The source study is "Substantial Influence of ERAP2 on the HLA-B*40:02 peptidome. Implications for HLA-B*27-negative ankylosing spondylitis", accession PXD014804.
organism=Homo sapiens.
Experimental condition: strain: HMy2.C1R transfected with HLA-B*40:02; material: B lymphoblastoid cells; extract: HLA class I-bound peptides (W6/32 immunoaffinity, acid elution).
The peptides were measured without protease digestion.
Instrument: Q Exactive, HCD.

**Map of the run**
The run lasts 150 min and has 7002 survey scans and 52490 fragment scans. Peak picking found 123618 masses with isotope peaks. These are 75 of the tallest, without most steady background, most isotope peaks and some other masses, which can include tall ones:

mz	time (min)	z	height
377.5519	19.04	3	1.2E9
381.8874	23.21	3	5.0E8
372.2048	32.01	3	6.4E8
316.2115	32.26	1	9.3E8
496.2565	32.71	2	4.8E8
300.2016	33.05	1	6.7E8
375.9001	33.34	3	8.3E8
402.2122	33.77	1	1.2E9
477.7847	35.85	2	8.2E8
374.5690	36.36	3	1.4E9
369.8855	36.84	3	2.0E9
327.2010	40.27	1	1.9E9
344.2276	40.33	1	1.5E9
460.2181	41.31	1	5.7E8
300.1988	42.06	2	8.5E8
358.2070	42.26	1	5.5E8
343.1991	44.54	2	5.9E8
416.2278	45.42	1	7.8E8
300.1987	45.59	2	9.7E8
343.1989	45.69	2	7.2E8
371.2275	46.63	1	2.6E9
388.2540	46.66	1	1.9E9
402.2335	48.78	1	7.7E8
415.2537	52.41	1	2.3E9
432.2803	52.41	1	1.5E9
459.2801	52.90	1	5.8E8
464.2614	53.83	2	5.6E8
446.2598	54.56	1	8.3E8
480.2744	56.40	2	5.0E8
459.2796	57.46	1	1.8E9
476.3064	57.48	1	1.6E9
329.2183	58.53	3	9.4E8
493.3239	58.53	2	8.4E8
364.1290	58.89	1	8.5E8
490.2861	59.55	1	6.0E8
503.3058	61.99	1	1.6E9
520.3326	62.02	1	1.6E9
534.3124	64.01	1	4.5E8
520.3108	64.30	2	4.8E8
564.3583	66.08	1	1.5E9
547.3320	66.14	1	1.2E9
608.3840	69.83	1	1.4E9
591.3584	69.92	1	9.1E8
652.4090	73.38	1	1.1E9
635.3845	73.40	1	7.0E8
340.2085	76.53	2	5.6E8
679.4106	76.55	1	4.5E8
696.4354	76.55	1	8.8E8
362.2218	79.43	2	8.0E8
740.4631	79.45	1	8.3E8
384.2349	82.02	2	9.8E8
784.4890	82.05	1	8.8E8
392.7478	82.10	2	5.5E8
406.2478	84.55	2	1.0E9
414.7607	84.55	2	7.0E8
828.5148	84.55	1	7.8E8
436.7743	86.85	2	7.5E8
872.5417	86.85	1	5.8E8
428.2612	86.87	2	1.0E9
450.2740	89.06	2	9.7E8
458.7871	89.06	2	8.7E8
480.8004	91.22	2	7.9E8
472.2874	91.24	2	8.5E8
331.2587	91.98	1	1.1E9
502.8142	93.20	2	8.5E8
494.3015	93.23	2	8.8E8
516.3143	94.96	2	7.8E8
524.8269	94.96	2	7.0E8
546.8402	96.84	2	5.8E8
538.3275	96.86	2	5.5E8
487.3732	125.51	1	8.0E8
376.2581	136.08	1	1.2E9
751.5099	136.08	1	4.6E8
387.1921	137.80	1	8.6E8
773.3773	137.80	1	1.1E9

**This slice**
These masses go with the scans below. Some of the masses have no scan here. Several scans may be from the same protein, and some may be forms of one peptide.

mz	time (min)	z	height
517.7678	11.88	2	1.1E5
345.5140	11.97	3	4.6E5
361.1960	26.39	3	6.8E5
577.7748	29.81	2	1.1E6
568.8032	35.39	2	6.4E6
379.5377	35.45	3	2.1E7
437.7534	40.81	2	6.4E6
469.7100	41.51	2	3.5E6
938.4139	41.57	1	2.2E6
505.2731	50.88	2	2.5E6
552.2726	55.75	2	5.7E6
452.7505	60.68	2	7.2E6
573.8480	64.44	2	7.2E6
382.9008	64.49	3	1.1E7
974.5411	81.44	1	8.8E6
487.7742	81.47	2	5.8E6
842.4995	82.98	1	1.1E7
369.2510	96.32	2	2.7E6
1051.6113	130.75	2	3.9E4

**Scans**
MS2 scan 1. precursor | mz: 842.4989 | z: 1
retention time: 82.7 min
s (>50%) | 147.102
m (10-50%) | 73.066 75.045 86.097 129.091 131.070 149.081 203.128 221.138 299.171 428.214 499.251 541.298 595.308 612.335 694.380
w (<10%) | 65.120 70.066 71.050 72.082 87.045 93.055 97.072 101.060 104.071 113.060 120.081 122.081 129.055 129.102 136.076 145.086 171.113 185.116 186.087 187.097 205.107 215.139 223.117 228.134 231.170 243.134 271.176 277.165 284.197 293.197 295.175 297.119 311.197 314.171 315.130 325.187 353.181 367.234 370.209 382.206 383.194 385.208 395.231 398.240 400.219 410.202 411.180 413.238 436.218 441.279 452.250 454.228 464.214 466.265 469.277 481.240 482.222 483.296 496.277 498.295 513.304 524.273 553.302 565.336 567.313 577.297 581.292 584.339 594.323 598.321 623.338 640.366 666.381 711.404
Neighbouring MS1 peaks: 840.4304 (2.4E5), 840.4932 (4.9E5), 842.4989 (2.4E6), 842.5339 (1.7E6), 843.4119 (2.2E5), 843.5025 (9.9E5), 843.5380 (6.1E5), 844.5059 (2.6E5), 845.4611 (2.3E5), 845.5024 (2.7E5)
Suggested sequence: LEAVAGAVL
ID confidence: likely
Runners-up: IEANIVAL [long shot]
From: Mitogen-activated protein kinase-binding protein 1 (MAPKBP1, O60336), if the peptide is right
Interpreted peaks (best match): Imm-V (72.08), Imm-L/I (86.10), a2 (215.14), y2 (231.17), b2 (243.13), y3-H2O (284.20), b3 (314.17), b4-H2O (395.23), b4 (413.24), b5-H2O (466.27), a6 (513.30), b6 (541.30), a7 (584.34), b7-H2O (594.32), b7 (612.34), b8 (711.40)

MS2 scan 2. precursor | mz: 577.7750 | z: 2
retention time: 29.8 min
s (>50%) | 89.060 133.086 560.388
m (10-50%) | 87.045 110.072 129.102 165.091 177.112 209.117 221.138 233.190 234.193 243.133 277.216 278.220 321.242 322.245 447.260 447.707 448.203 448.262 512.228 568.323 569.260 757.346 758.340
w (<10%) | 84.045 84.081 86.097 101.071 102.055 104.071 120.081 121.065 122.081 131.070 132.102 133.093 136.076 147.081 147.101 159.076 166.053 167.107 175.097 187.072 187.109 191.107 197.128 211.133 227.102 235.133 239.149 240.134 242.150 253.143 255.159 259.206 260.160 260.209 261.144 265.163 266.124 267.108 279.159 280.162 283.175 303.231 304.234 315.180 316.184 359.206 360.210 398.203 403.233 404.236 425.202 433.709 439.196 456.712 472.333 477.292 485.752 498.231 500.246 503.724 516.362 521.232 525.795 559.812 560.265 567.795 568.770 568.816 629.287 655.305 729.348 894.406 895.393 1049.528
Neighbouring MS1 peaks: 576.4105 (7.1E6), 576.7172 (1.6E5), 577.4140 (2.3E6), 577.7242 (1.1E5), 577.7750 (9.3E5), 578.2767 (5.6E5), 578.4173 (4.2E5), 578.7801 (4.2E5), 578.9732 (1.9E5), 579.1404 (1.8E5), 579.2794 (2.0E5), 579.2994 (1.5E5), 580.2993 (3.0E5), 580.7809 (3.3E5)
Suggested sequence: KEENQEHQL
ID confidence: likely
Runners-up: none
From: Dickkopf-like protein 1 (DKKL1, Q9UK85), if the peptide is right
Interpreted peaks: Imm-E-H2O (84.05), Imm-K-NH3 (84.08), Imm-L/I (86.10), Imm-Q (101.07), Imm-E (102.06), Imm-H (110.07), y1 (132.10), b2-H2O (240.13), y2-H2O (242.15), y2-NH3 (243.13), y2 (260.16), b7-H2O 2+ (439.20), b7 2+ (448.20), b8 2+ (512.23), p-H2O 2+ (568.77), p-NH3 2+ (569.26), b5 (629.29), b6 (758.34), b7 (895.39)

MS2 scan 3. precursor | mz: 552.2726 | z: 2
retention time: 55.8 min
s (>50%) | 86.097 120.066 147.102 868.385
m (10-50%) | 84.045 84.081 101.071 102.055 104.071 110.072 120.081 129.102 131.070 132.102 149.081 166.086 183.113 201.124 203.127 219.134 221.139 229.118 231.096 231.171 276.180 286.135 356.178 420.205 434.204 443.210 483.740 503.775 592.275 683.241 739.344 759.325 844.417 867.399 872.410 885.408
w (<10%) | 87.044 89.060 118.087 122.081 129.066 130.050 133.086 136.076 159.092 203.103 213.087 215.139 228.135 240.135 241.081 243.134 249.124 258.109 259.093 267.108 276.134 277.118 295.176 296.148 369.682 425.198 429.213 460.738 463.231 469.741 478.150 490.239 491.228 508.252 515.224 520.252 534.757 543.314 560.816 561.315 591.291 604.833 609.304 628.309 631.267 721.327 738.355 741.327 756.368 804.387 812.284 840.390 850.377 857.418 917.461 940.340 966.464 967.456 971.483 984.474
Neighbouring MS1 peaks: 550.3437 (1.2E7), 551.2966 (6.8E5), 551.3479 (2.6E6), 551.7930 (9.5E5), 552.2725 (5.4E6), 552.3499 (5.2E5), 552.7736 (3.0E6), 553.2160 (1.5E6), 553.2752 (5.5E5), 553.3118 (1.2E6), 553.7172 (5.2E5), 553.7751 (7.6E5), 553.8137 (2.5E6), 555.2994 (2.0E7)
Suggested sequence: QELHTFEVT
ID confidence: near certain
Runners-up: none
From: Ubiquitin-like FUBI-ribosomal protein eS30 fusion protein (FAU, P62861)
Interpreted peaks: Imm-E-H2O (84.05), Imm-L/I (86.10), a1 (101.07), y1-H2O (102.06), Imm-H (110.07), y1 (120.07), Imm-F (120.08), y2-H2O (201.12), EL-CO internal (215.14), y2 (219.13), EV internal (229.12), b2-NH3 (241.08), EL internal (243.13), TF internal (249.12), b2 (258.11), FE internal (277.12), b5-H2O 2+ (296.15), b6-H2O 2+ (369.68), b7-H2O 2+ (434.20), b7 2+ (443.21), b8-H2O 2+ (483.74), b4-H2O (490.24), b4-NH3 (491.23), b4 (508.25), HTFE internal (515.22), b5-H2O (591.29), b5-NH3 (592.28), b5 (609.30), b6-H2O (738.36), b6-NH3 (739.34), b6 (756.37), a7 (857.42), b7-H2O (867.40), b7-NH3 (868.39), b7 (885.41), b8-H2O (966.46), b8-NH3 (967.46), b8 (984.47)

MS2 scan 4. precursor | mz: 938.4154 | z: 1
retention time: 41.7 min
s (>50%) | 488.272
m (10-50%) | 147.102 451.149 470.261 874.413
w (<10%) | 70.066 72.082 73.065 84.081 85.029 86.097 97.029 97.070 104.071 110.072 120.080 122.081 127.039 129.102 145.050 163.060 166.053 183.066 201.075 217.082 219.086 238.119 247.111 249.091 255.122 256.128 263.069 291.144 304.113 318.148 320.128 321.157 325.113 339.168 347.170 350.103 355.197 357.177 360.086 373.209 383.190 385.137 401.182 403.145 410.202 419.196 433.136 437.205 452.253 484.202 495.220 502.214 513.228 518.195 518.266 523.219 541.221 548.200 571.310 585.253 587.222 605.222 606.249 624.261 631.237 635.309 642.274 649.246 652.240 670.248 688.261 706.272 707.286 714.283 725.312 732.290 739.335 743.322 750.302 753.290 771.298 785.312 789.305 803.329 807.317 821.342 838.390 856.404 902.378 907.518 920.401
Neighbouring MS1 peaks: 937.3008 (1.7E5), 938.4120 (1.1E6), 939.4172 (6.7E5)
Suggested sequence: SEDAVM[Oxidation]TAV
ID confidence: very likely
Runners-up: none
From: E1A-binding protein p400 (EP400, Q96L91)
Interpreted peaks: Imm-V (72.08), b2 (217.08), a3 (304.11), y4-CH4SO (373.21), b4-H2O (385.14), b4 (403.15), y4-H2O (419.20), y4 (437.21), b5-H2O (484.20), b5 (502.21), y5-H2O (518.27), b6-CH4SO (585.25), b6-H2O (631.24), b6 (649.25), b7-H2O (732.29), b7 (750.30), b8-H2O (803.33), b8 (821.34), p-CH4SO (874.41), p-H2O (920.40)

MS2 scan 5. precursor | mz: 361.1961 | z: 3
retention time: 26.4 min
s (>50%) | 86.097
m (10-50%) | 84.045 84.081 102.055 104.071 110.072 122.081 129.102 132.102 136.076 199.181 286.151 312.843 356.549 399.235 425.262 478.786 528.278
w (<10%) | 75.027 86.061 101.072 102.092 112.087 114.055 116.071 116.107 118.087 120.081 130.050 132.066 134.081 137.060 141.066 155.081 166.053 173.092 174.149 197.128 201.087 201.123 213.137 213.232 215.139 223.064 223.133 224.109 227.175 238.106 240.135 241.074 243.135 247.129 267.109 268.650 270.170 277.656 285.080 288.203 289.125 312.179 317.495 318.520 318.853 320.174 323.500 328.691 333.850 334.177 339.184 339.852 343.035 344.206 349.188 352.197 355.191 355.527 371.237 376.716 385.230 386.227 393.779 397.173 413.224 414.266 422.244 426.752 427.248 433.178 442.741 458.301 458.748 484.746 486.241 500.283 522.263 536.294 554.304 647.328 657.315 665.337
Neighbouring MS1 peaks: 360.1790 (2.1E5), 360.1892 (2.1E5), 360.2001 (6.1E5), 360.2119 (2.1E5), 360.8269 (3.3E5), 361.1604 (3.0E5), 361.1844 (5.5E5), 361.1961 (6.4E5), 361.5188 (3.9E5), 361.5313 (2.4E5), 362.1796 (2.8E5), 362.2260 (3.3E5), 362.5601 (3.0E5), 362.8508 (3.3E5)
Suggested sequence: IEREEHRL
ID confidence: near certain
Runners-up: none
From: GON-4-like protein (GON4L, Q3T8J9) (or a close relative)
Interpreted peaks: Imm-E-H2O (84.05), Imm-L/I (86.10), Imm-E (102.06), Imm-H (110.07), Imm-R-NH3 (112.09), y1 (132.10), y3 2+ (213.14), a2 (215.14), b2 (243.14), y4-H2O 2+ (268.65), y4 2+ (277.66), y2 (288.20), y7 3+ (323.50), p-H2O 3+ (355.19), p-H2O 3+ M+1 (355.53), a3 (371.24), b3 (399.24), y3 (425.26), y7 2+ (484.75), a4 (500.28), b4 (528.28), y4-H2O (536.29), y4 (554.30), b5 (657.32), y5-H2O (665.34)

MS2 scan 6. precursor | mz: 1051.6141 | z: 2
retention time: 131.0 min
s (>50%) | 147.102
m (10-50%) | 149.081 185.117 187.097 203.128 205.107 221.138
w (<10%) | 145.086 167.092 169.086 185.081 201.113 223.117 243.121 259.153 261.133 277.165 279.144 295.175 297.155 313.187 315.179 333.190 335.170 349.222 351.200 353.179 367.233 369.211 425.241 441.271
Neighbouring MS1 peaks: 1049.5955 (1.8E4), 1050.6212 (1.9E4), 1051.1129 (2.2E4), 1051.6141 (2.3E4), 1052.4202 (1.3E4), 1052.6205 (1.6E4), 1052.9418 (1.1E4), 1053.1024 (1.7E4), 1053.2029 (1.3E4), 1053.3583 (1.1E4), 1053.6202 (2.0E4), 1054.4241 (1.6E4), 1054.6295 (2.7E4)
Suggested sequence: no peptide assigned

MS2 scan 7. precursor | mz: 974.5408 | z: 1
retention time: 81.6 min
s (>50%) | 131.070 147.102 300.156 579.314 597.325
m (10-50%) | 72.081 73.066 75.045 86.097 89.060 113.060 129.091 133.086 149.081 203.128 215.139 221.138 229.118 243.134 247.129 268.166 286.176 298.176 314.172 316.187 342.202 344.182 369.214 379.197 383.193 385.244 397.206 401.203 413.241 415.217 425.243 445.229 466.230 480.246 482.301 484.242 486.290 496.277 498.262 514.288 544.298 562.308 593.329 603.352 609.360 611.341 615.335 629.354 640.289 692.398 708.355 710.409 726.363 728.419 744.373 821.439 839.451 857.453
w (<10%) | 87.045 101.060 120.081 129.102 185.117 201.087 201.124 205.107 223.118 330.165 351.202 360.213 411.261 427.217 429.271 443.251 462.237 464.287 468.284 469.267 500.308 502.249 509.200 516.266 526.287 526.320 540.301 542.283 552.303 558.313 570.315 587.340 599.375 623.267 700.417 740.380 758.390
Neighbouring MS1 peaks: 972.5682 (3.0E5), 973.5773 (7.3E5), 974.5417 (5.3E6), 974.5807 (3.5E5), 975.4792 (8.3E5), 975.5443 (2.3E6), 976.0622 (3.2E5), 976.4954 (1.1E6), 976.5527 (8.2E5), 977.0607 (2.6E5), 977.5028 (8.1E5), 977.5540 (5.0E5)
Suggested sequence: VEALTTLEV
ID confidence: near certain
Runners-up: none
From: Ubiquitin-like FUBI-ribosomal protein eS30 fusion protein (FAU, P62861) (or a close relative)
Interpreted peaks: Imm-V (72.08), Imm-L/I (86.10), a2 (201.12), b2 (229.12), y2 (247.13), ALT-H2O internal (268.17), ALT internal (286.18), LTT-H2O internal (298.18), b3 (300.16), EAL internal (314.17), LTT internal (316.19), y3-H2O (342.20), TLE internal (344.18), y3 (360.21), a4 (385.24), b4 (413.24), EALT internal (415.22), LTTL internal (429.27), y4-H2O (443.25), TTLE internal (445.23), a5 (486.29), b5-H2O (496.28), b5 (514.29), y5-H2O (544.30), y5 (562.31), a6 (587.34), b6-H2O (597.33), b6 (615.34), b7-H2O (710.41), b7 (728.42), b8-H2O (839.45)

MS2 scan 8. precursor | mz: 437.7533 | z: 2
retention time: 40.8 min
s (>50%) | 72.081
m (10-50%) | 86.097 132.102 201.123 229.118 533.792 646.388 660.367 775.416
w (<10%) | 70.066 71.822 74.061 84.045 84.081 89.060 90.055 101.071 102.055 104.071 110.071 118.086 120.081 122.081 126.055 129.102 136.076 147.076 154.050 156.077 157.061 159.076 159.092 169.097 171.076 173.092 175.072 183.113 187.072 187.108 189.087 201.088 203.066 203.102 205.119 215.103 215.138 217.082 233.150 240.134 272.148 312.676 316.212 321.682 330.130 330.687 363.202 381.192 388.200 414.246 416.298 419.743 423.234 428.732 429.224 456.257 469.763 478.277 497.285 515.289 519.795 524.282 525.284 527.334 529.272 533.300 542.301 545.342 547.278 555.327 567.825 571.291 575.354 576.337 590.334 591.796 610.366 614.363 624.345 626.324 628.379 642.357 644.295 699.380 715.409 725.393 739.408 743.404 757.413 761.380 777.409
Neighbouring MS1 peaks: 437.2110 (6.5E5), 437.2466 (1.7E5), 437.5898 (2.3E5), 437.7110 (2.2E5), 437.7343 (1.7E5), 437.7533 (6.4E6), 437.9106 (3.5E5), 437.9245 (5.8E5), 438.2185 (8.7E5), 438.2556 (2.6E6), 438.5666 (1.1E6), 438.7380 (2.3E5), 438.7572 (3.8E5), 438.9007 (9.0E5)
Suggested sequence: VEARVSTL
ID confidence: near certain
Runners-up: none
From: ABI gene family member 3 (ABI3, Q9P2A4)
Interpreted peaks: Imm-V (72.08), Imm-T (74.06), Imm-E-H2O (84.05), Imm-L/I (86.10), Imm-E (102.06), y1 (132.10), VS-H2O internal (169.10), ST-H2O internal (171.08), EA-CO internal (173.09), VS internal (187.11), ST internal (189.09), EA internal (201.09), a2 (201.12), y2-H2O (215.14), b2 (229.12), y2 (233.15), b6-H2O 2+ (312.68), b6 2+ (321.68), b7-H2O 2+ (363.20), ARVS internal (414.25), b4 (456.26), a5 (527.33), b5 (555.33), y5 (575.35), a6 (614.36), b6-H2O (624.35), y6-H2O (628.38), b6 (642.36), y6 (646.39), a7 (715.41), b7-H2O (725.39), b7 (743.40)

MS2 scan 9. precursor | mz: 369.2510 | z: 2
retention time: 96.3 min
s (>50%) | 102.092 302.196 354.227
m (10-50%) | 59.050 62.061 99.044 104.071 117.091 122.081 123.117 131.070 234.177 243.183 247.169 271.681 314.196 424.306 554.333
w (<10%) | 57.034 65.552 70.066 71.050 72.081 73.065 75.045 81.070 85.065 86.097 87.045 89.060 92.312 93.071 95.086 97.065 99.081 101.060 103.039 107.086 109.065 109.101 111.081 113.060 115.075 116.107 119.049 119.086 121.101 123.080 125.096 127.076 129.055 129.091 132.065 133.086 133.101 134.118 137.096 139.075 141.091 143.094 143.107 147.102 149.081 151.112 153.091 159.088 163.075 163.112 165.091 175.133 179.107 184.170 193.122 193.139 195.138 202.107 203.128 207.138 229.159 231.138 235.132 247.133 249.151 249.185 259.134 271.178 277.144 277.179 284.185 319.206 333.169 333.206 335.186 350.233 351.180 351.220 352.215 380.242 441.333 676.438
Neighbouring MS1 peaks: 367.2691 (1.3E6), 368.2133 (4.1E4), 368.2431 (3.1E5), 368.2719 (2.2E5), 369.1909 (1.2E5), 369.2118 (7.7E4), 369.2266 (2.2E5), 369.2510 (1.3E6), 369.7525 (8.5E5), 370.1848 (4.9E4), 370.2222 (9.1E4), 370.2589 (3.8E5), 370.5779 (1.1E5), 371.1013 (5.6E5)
Suggested sequence: no reliable match

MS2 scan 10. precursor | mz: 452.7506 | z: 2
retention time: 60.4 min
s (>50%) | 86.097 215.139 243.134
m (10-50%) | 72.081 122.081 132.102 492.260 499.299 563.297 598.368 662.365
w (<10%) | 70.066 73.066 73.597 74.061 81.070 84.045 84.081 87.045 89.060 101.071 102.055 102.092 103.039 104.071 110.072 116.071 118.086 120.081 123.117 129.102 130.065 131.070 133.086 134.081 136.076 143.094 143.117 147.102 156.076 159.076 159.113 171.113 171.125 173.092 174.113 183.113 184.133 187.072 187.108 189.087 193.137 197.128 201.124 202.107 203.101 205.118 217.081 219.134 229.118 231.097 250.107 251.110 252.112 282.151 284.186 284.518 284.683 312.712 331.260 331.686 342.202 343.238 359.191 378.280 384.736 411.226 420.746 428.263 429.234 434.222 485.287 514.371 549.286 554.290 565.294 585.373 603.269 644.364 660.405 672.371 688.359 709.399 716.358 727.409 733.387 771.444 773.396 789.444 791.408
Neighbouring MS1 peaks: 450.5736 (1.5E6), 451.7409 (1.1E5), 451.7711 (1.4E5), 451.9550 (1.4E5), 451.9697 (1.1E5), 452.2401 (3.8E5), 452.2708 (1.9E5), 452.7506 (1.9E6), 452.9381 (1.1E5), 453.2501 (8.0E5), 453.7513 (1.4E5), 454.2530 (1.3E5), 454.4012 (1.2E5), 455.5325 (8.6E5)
Suggested sequence: LEVAGRM[Oxidation]L
ID confidence: near certain
Runners-up: none
From: Ubiquitin-like FUBI-ribosomal protein eS30 fusion protein (FAU, P62861)
Interpreted peaks: Imm-V (72.08), Imm-E-H2O (84.05), Imm-L/I (86.10), Imm-E (102.06), y1 (132.10), VA-CO internal (143.12), VA internal (171.11), EV-CO internal (201.12), a2 (215.14), EV internal (229.12), b2 (243.13), y5 2+ (282.15), y6 2+ (331.69), b3 (342.20), y4-CH4SO (428.26), y4 (492.26), y5-CH4SO (499.30), y5 (563.30), y6-CH4SO (598.37), y6 (662.37), b7-CH4SO (709.40), y7-CH4SO (727.41), b7 (773.40), y7 (791.41)

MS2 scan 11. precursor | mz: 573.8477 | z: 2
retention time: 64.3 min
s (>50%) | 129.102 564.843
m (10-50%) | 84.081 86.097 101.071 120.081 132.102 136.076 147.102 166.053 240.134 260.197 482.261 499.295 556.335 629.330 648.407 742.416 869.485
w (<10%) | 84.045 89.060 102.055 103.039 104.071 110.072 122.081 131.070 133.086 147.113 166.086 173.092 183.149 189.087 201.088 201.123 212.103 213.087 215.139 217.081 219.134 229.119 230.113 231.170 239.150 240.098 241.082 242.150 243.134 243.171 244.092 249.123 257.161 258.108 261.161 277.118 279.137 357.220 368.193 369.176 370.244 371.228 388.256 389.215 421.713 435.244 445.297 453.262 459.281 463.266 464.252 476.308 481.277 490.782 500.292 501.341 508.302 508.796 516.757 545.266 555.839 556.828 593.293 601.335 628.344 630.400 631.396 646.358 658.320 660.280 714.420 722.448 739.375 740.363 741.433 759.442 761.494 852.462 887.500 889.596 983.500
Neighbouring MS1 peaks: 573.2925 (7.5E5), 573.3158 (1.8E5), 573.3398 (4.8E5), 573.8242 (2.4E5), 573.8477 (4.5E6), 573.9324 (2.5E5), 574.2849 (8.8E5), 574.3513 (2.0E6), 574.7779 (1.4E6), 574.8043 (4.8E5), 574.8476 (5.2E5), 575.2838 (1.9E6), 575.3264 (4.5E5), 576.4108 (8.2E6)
Suggested sequence: QEKLFIQKL
ID confidence: near certain
Runners-up: none
From: Serine/threonine-protein phosphatase 2A 56 kDa regulatory subunit gamma isoform (PPP2R5C, Q13362)
Interpreted peaks: Imm-E-H2O (84.05), Imm-K-NH3 (84.08), Imm-L/I (86.10), a1 (101.07), Imm-E (102.06), Imm-F (120.08), y1 (132.10), a2 (230.11), b2-H2O (240.10), b2-NH3 (241.08), IQ internal (242.15), y2-NH3 (243.17), QK internal (257.16), b2 (258.11), y2 (260.20), LF internal (261.16), b3-H2O (368.19), b3-NH3 (369.18), y3-H2O (370.24), y3-NH3 (371.23), y3 (388.26), b7-H2O 2+ (435.24), y7 2+ (445.30), b4-H2O (481.28), b4-NH3 (482.26), y4 (501.34), b8 2+ (508.30), p-H2O 2+ (564.84), b5-H2O (628.34), b5-NH3 (629.33), b5 (646.36), y5 (648.41), b6-H2O (741.43), b6-NH3 (742.42), b6 (759.44), y6 (761.49), b7-H2O (869.49), b7 (887.50), y7 (889.60)

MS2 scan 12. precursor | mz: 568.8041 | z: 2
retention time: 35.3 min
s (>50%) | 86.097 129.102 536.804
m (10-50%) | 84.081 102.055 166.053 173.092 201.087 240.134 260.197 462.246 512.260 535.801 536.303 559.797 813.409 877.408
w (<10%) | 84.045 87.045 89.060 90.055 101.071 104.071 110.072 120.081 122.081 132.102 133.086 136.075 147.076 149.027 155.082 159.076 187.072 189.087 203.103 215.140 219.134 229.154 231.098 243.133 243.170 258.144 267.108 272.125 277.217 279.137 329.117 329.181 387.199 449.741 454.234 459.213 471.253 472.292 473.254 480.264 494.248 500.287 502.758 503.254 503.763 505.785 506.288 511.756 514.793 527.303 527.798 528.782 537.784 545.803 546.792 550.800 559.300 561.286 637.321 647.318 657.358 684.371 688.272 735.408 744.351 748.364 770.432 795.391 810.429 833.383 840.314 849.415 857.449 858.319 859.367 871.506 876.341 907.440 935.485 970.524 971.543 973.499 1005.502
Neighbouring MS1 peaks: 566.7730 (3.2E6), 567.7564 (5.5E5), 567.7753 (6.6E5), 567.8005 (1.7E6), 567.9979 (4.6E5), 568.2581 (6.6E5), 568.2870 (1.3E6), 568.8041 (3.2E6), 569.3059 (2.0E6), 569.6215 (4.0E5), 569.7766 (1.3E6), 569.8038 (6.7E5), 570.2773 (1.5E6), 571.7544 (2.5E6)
Suggested sequence: TERIM[Oxidation]TEKL
ID confidence: near certain
Runners-up: none
From: Exportin-1 (XPO1, O14980)
Interpreted peaks: Imm-E-H2O (84.05), Imm-K-NH3 (84.08), Imm-L/I (86.10), Imm-E (102.06), y1 (132.10), a2 (203.10), b2 (231.10), y2-NH3 (243.17), y2 (260.20), b3 (387.20), b8-H2O 2+ (494.25), b4 (500.29), b8 2+ (503.25), p-CH4SO 2+ (536.80), p-H2O 2+ (559.80), y5 (637.32), b5 (647.32), b6-CH4SO (684.37), b6 (748.36), b7-CH4SO (813.41), a7 (849.42), b7 (877.41), b8 (1005.50)
Another precursor seems to contribute: AEAEKSQLIM[Oxidation], charge 2, m/z 568.29; its peaks: y1 (166.05), b2 (201.09), b3 (272.13), y2 (279.14), y6 (735.41), b7 (744.35), y8 (935.49), b9 (970.52)

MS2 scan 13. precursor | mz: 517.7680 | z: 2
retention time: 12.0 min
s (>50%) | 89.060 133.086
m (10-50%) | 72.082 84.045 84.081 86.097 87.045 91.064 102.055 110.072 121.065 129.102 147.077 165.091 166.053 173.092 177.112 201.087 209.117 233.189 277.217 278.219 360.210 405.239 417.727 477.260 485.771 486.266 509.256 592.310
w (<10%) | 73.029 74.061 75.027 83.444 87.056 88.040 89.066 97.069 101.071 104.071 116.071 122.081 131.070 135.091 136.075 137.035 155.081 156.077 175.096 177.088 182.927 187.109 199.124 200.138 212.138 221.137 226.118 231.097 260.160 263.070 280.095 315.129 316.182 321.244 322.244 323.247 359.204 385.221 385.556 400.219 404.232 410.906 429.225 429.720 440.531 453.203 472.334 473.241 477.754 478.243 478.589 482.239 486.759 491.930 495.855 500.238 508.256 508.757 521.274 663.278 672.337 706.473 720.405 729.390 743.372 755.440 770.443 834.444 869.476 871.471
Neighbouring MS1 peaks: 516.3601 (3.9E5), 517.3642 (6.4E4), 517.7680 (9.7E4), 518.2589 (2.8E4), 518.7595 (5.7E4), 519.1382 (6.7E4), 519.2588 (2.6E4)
Suggested sequence: AENKAKINM[Oxidation]
ID confidence: near certain
Runners-up: none
From: G2/mitotic-specific cyclin-B1 (CCNB1, P14635)
Interpreted peaks: Imm-E-H2O (84.05), Imm-K-NH3 (84.08), Imm-L/I (86.10), Imm-N (87.06), Imm-E (102.06), y1 (166.05), a2 (173.09), b2 (201.09), y2-NH3 (263.07), y2 (280.10), b3 (315.13), y7 2+ (417.73), y8-H2O 2+ (473.24), p-CH4SO 2+ (485.77), p-H2O 2+ (508.76), p-NH3 2+ (509.26), y4 (521.27), y5 (592.31), y6 (720.41), b7 (755.44), y7 (834.44), b8 (869.48)

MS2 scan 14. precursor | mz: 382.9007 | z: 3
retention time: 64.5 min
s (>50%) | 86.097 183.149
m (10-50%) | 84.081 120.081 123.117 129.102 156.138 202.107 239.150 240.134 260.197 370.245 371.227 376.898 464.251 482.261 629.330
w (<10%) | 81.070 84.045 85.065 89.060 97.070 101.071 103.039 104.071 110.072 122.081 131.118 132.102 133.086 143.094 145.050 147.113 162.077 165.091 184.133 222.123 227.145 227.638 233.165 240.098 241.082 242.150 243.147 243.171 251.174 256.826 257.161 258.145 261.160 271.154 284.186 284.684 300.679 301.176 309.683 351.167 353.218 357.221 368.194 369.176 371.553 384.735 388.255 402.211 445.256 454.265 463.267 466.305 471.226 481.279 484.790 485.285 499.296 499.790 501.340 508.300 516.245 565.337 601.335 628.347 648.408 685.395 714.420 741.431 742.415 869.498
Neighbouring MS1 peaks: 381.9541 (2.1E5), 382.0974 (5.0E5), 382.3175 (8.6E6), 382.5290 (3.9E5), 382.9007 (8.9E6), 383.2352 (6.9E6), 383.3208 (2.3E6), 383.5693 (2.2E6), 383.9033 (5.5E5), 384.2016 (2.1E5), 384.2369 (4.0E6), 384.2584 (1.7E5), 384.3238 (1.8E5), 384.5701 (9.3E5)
The same neutral mass as scan 11, at another charge and at about the same time. Recurring here: that scan's b8 2+, y1, y2, y3, y4 and y5.
Suggested sequence: QEKLFIQKL
ID confidence: near certain
Runners-up: none
From: Serine/threonine-protein phosphatase 2A 56 kDa regulatory subunit gamma isoform (PPP2R5C, Q13362)
Interpreted peaks: Imm-E-H2O (84.05), Imm-K-NH3 (84.08), Imm-L/I (86.10), a1 (101.07), Imm-F (120.08), y1 (132.10), LF-CO internal (233.17), b2-H2O (240.10), EK-H2O internal (240.13), b2-NH3 (241.08), IQ internal (242.15), y2-NH3 (243.17), y4 2+ (251.17), QK internal (257.16), EK internal (258.15), y2 (260.20), LF internal (261.16), b3-H2O (368.19), b3-NH3 (369.18), y3-H2O (370.25), y3-NH3 (371.23), p-H2O 3+ (376.90), y3 (388.26), b4-H2O (481.28), b4-NH3 (482.26), b8-NH3 2+ (499.79), y4 (501.34), b8 2+ (508.30), b5-H2O (628.35), b5-NH3 (629.33), y5 (648.41), b6-H2O (741.43), b6-NH3 (742.42)

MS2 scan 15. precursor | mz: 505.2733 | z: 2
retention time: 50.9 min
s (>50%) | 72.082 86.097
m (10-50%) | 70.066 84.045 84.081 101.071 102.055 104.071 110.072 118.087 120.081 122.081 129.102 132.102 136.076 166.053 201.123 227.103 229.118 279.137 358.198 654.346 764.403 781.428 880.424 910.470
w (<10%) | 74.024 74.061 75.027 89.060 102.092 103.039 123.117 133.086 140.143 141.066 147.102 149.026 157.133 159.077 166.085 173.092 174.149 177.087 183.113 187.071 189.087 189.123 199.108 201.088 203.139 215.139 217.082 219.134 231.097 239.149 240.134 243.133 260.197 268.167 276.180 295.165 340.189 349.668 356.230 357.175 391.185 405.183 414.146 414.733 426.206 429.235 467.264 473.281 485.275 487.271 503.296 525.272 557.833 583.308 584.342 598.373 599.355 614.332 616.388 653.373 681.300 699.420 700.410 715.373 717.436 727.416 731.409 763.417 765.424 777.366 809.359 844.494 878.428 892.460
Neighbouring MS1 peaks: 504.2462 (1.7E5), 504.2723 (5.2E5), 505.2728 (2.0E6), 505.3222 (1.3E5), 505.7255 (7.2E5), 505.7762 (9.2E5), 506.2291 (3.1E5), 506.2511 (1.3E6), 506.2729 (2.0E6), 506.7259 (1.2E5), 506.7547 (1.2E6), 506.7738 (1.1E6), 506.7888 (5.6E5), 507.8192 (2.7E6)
Suggested sequence: VEQKVFLM[Oxidation]
ID confidence: near certain
Runners-up: none
From: Probable ATP-dependent RNA helicase DDX23 (DDX23, Q9BUQ8)
Interpreted peaks: Imm-V (72.08), Imm-E-H2O (84.05), Imm-K-NH3 (84.08), Imm-L/I (86.10), Imm-Q (101.07), Imm-E (102.06), Imm-F (120.08), y1 (166.05), a2 (201.12), y2-CH4SO (215.14), b2 (229.12), y2 (279.14), QKV internal (356.23), b3 (357.18), y3 (426.21), b4-H2O (467.26), b4 (485.28), QKVF internal (503.30), y4 (525.27), b5 (584.34), y5 (653.37), b6 (731.41), y6-NH3 (764.40), y6 (781.43), b7 (844.49), y7-H2O (892.46), y7 (910.47)
Another precursor seems to contribute: KEEPVAPEL, charge 2, m/z 506.27; its peaks: y1 (132.10), y3 (358.20), y4 (429.24), b5 (583.31), b6 (654.35)

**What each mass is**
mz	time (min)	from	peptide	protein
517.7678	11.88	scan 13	AENKAKINM[Oxidation]	CCNB1
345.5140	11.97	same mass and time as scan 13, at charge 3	AENKAKINM[Oxidation]	CCNB1
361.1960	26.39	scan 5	IEREEHRL	GON4L (or a close relative)
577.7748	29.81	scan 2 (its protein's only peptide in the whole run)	KEENQEHQL (uncertain)	DKKL1, if the peptide is right (rests on one peptide)
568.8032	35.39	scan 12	TERIM[Oxidation]TEKL	XPO1
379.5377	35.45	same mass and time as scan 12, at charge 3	TERIM[Oxidation]TEKL	XPO1
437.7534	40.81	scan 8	VEARVSTL	ABI3
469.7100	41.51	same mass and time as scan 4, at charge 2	SEDAVM[Oxidation]TAV	EP400
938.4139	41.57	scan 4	SEDAVM[Oxidation]TAV	EP400
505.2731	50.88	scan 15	VEQKVFLM[Oxidation]	DDX23
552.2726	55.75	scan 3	QELHTFEVT	FAU
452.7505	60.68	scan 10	LEVAGRM[Oxidation]L	FAU
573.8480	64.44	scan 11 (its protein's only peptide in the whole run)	QEKLFIQKL	PPP2R5C (rests on one peptide)
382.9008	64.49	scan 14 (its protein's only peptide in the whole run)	QEKLFIQKL	PPP2R5C (rests on one peptide)
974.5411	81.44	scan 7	VEALTTLEV	FAU (or a close relative)
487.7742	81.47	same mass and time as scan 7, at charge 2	VEALTTLEV	FAU (or a close relative)
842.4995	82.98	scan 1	LEAVAGAVL (uncertain)	MAPKBP1, if the peptide is right
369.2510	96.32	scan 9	not assigned	-
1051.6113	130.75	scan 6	not assigned	-

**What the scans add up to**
- Scans 3, 7 and 10: 3 peptides of Ubiquitin-like FUBI-ribosomal protein eS30 fusion protein (FAU, P62861). These scans cover residues 8-16 and 59-72 of its 133 residues. 1 of the peptides could also come from a close relative.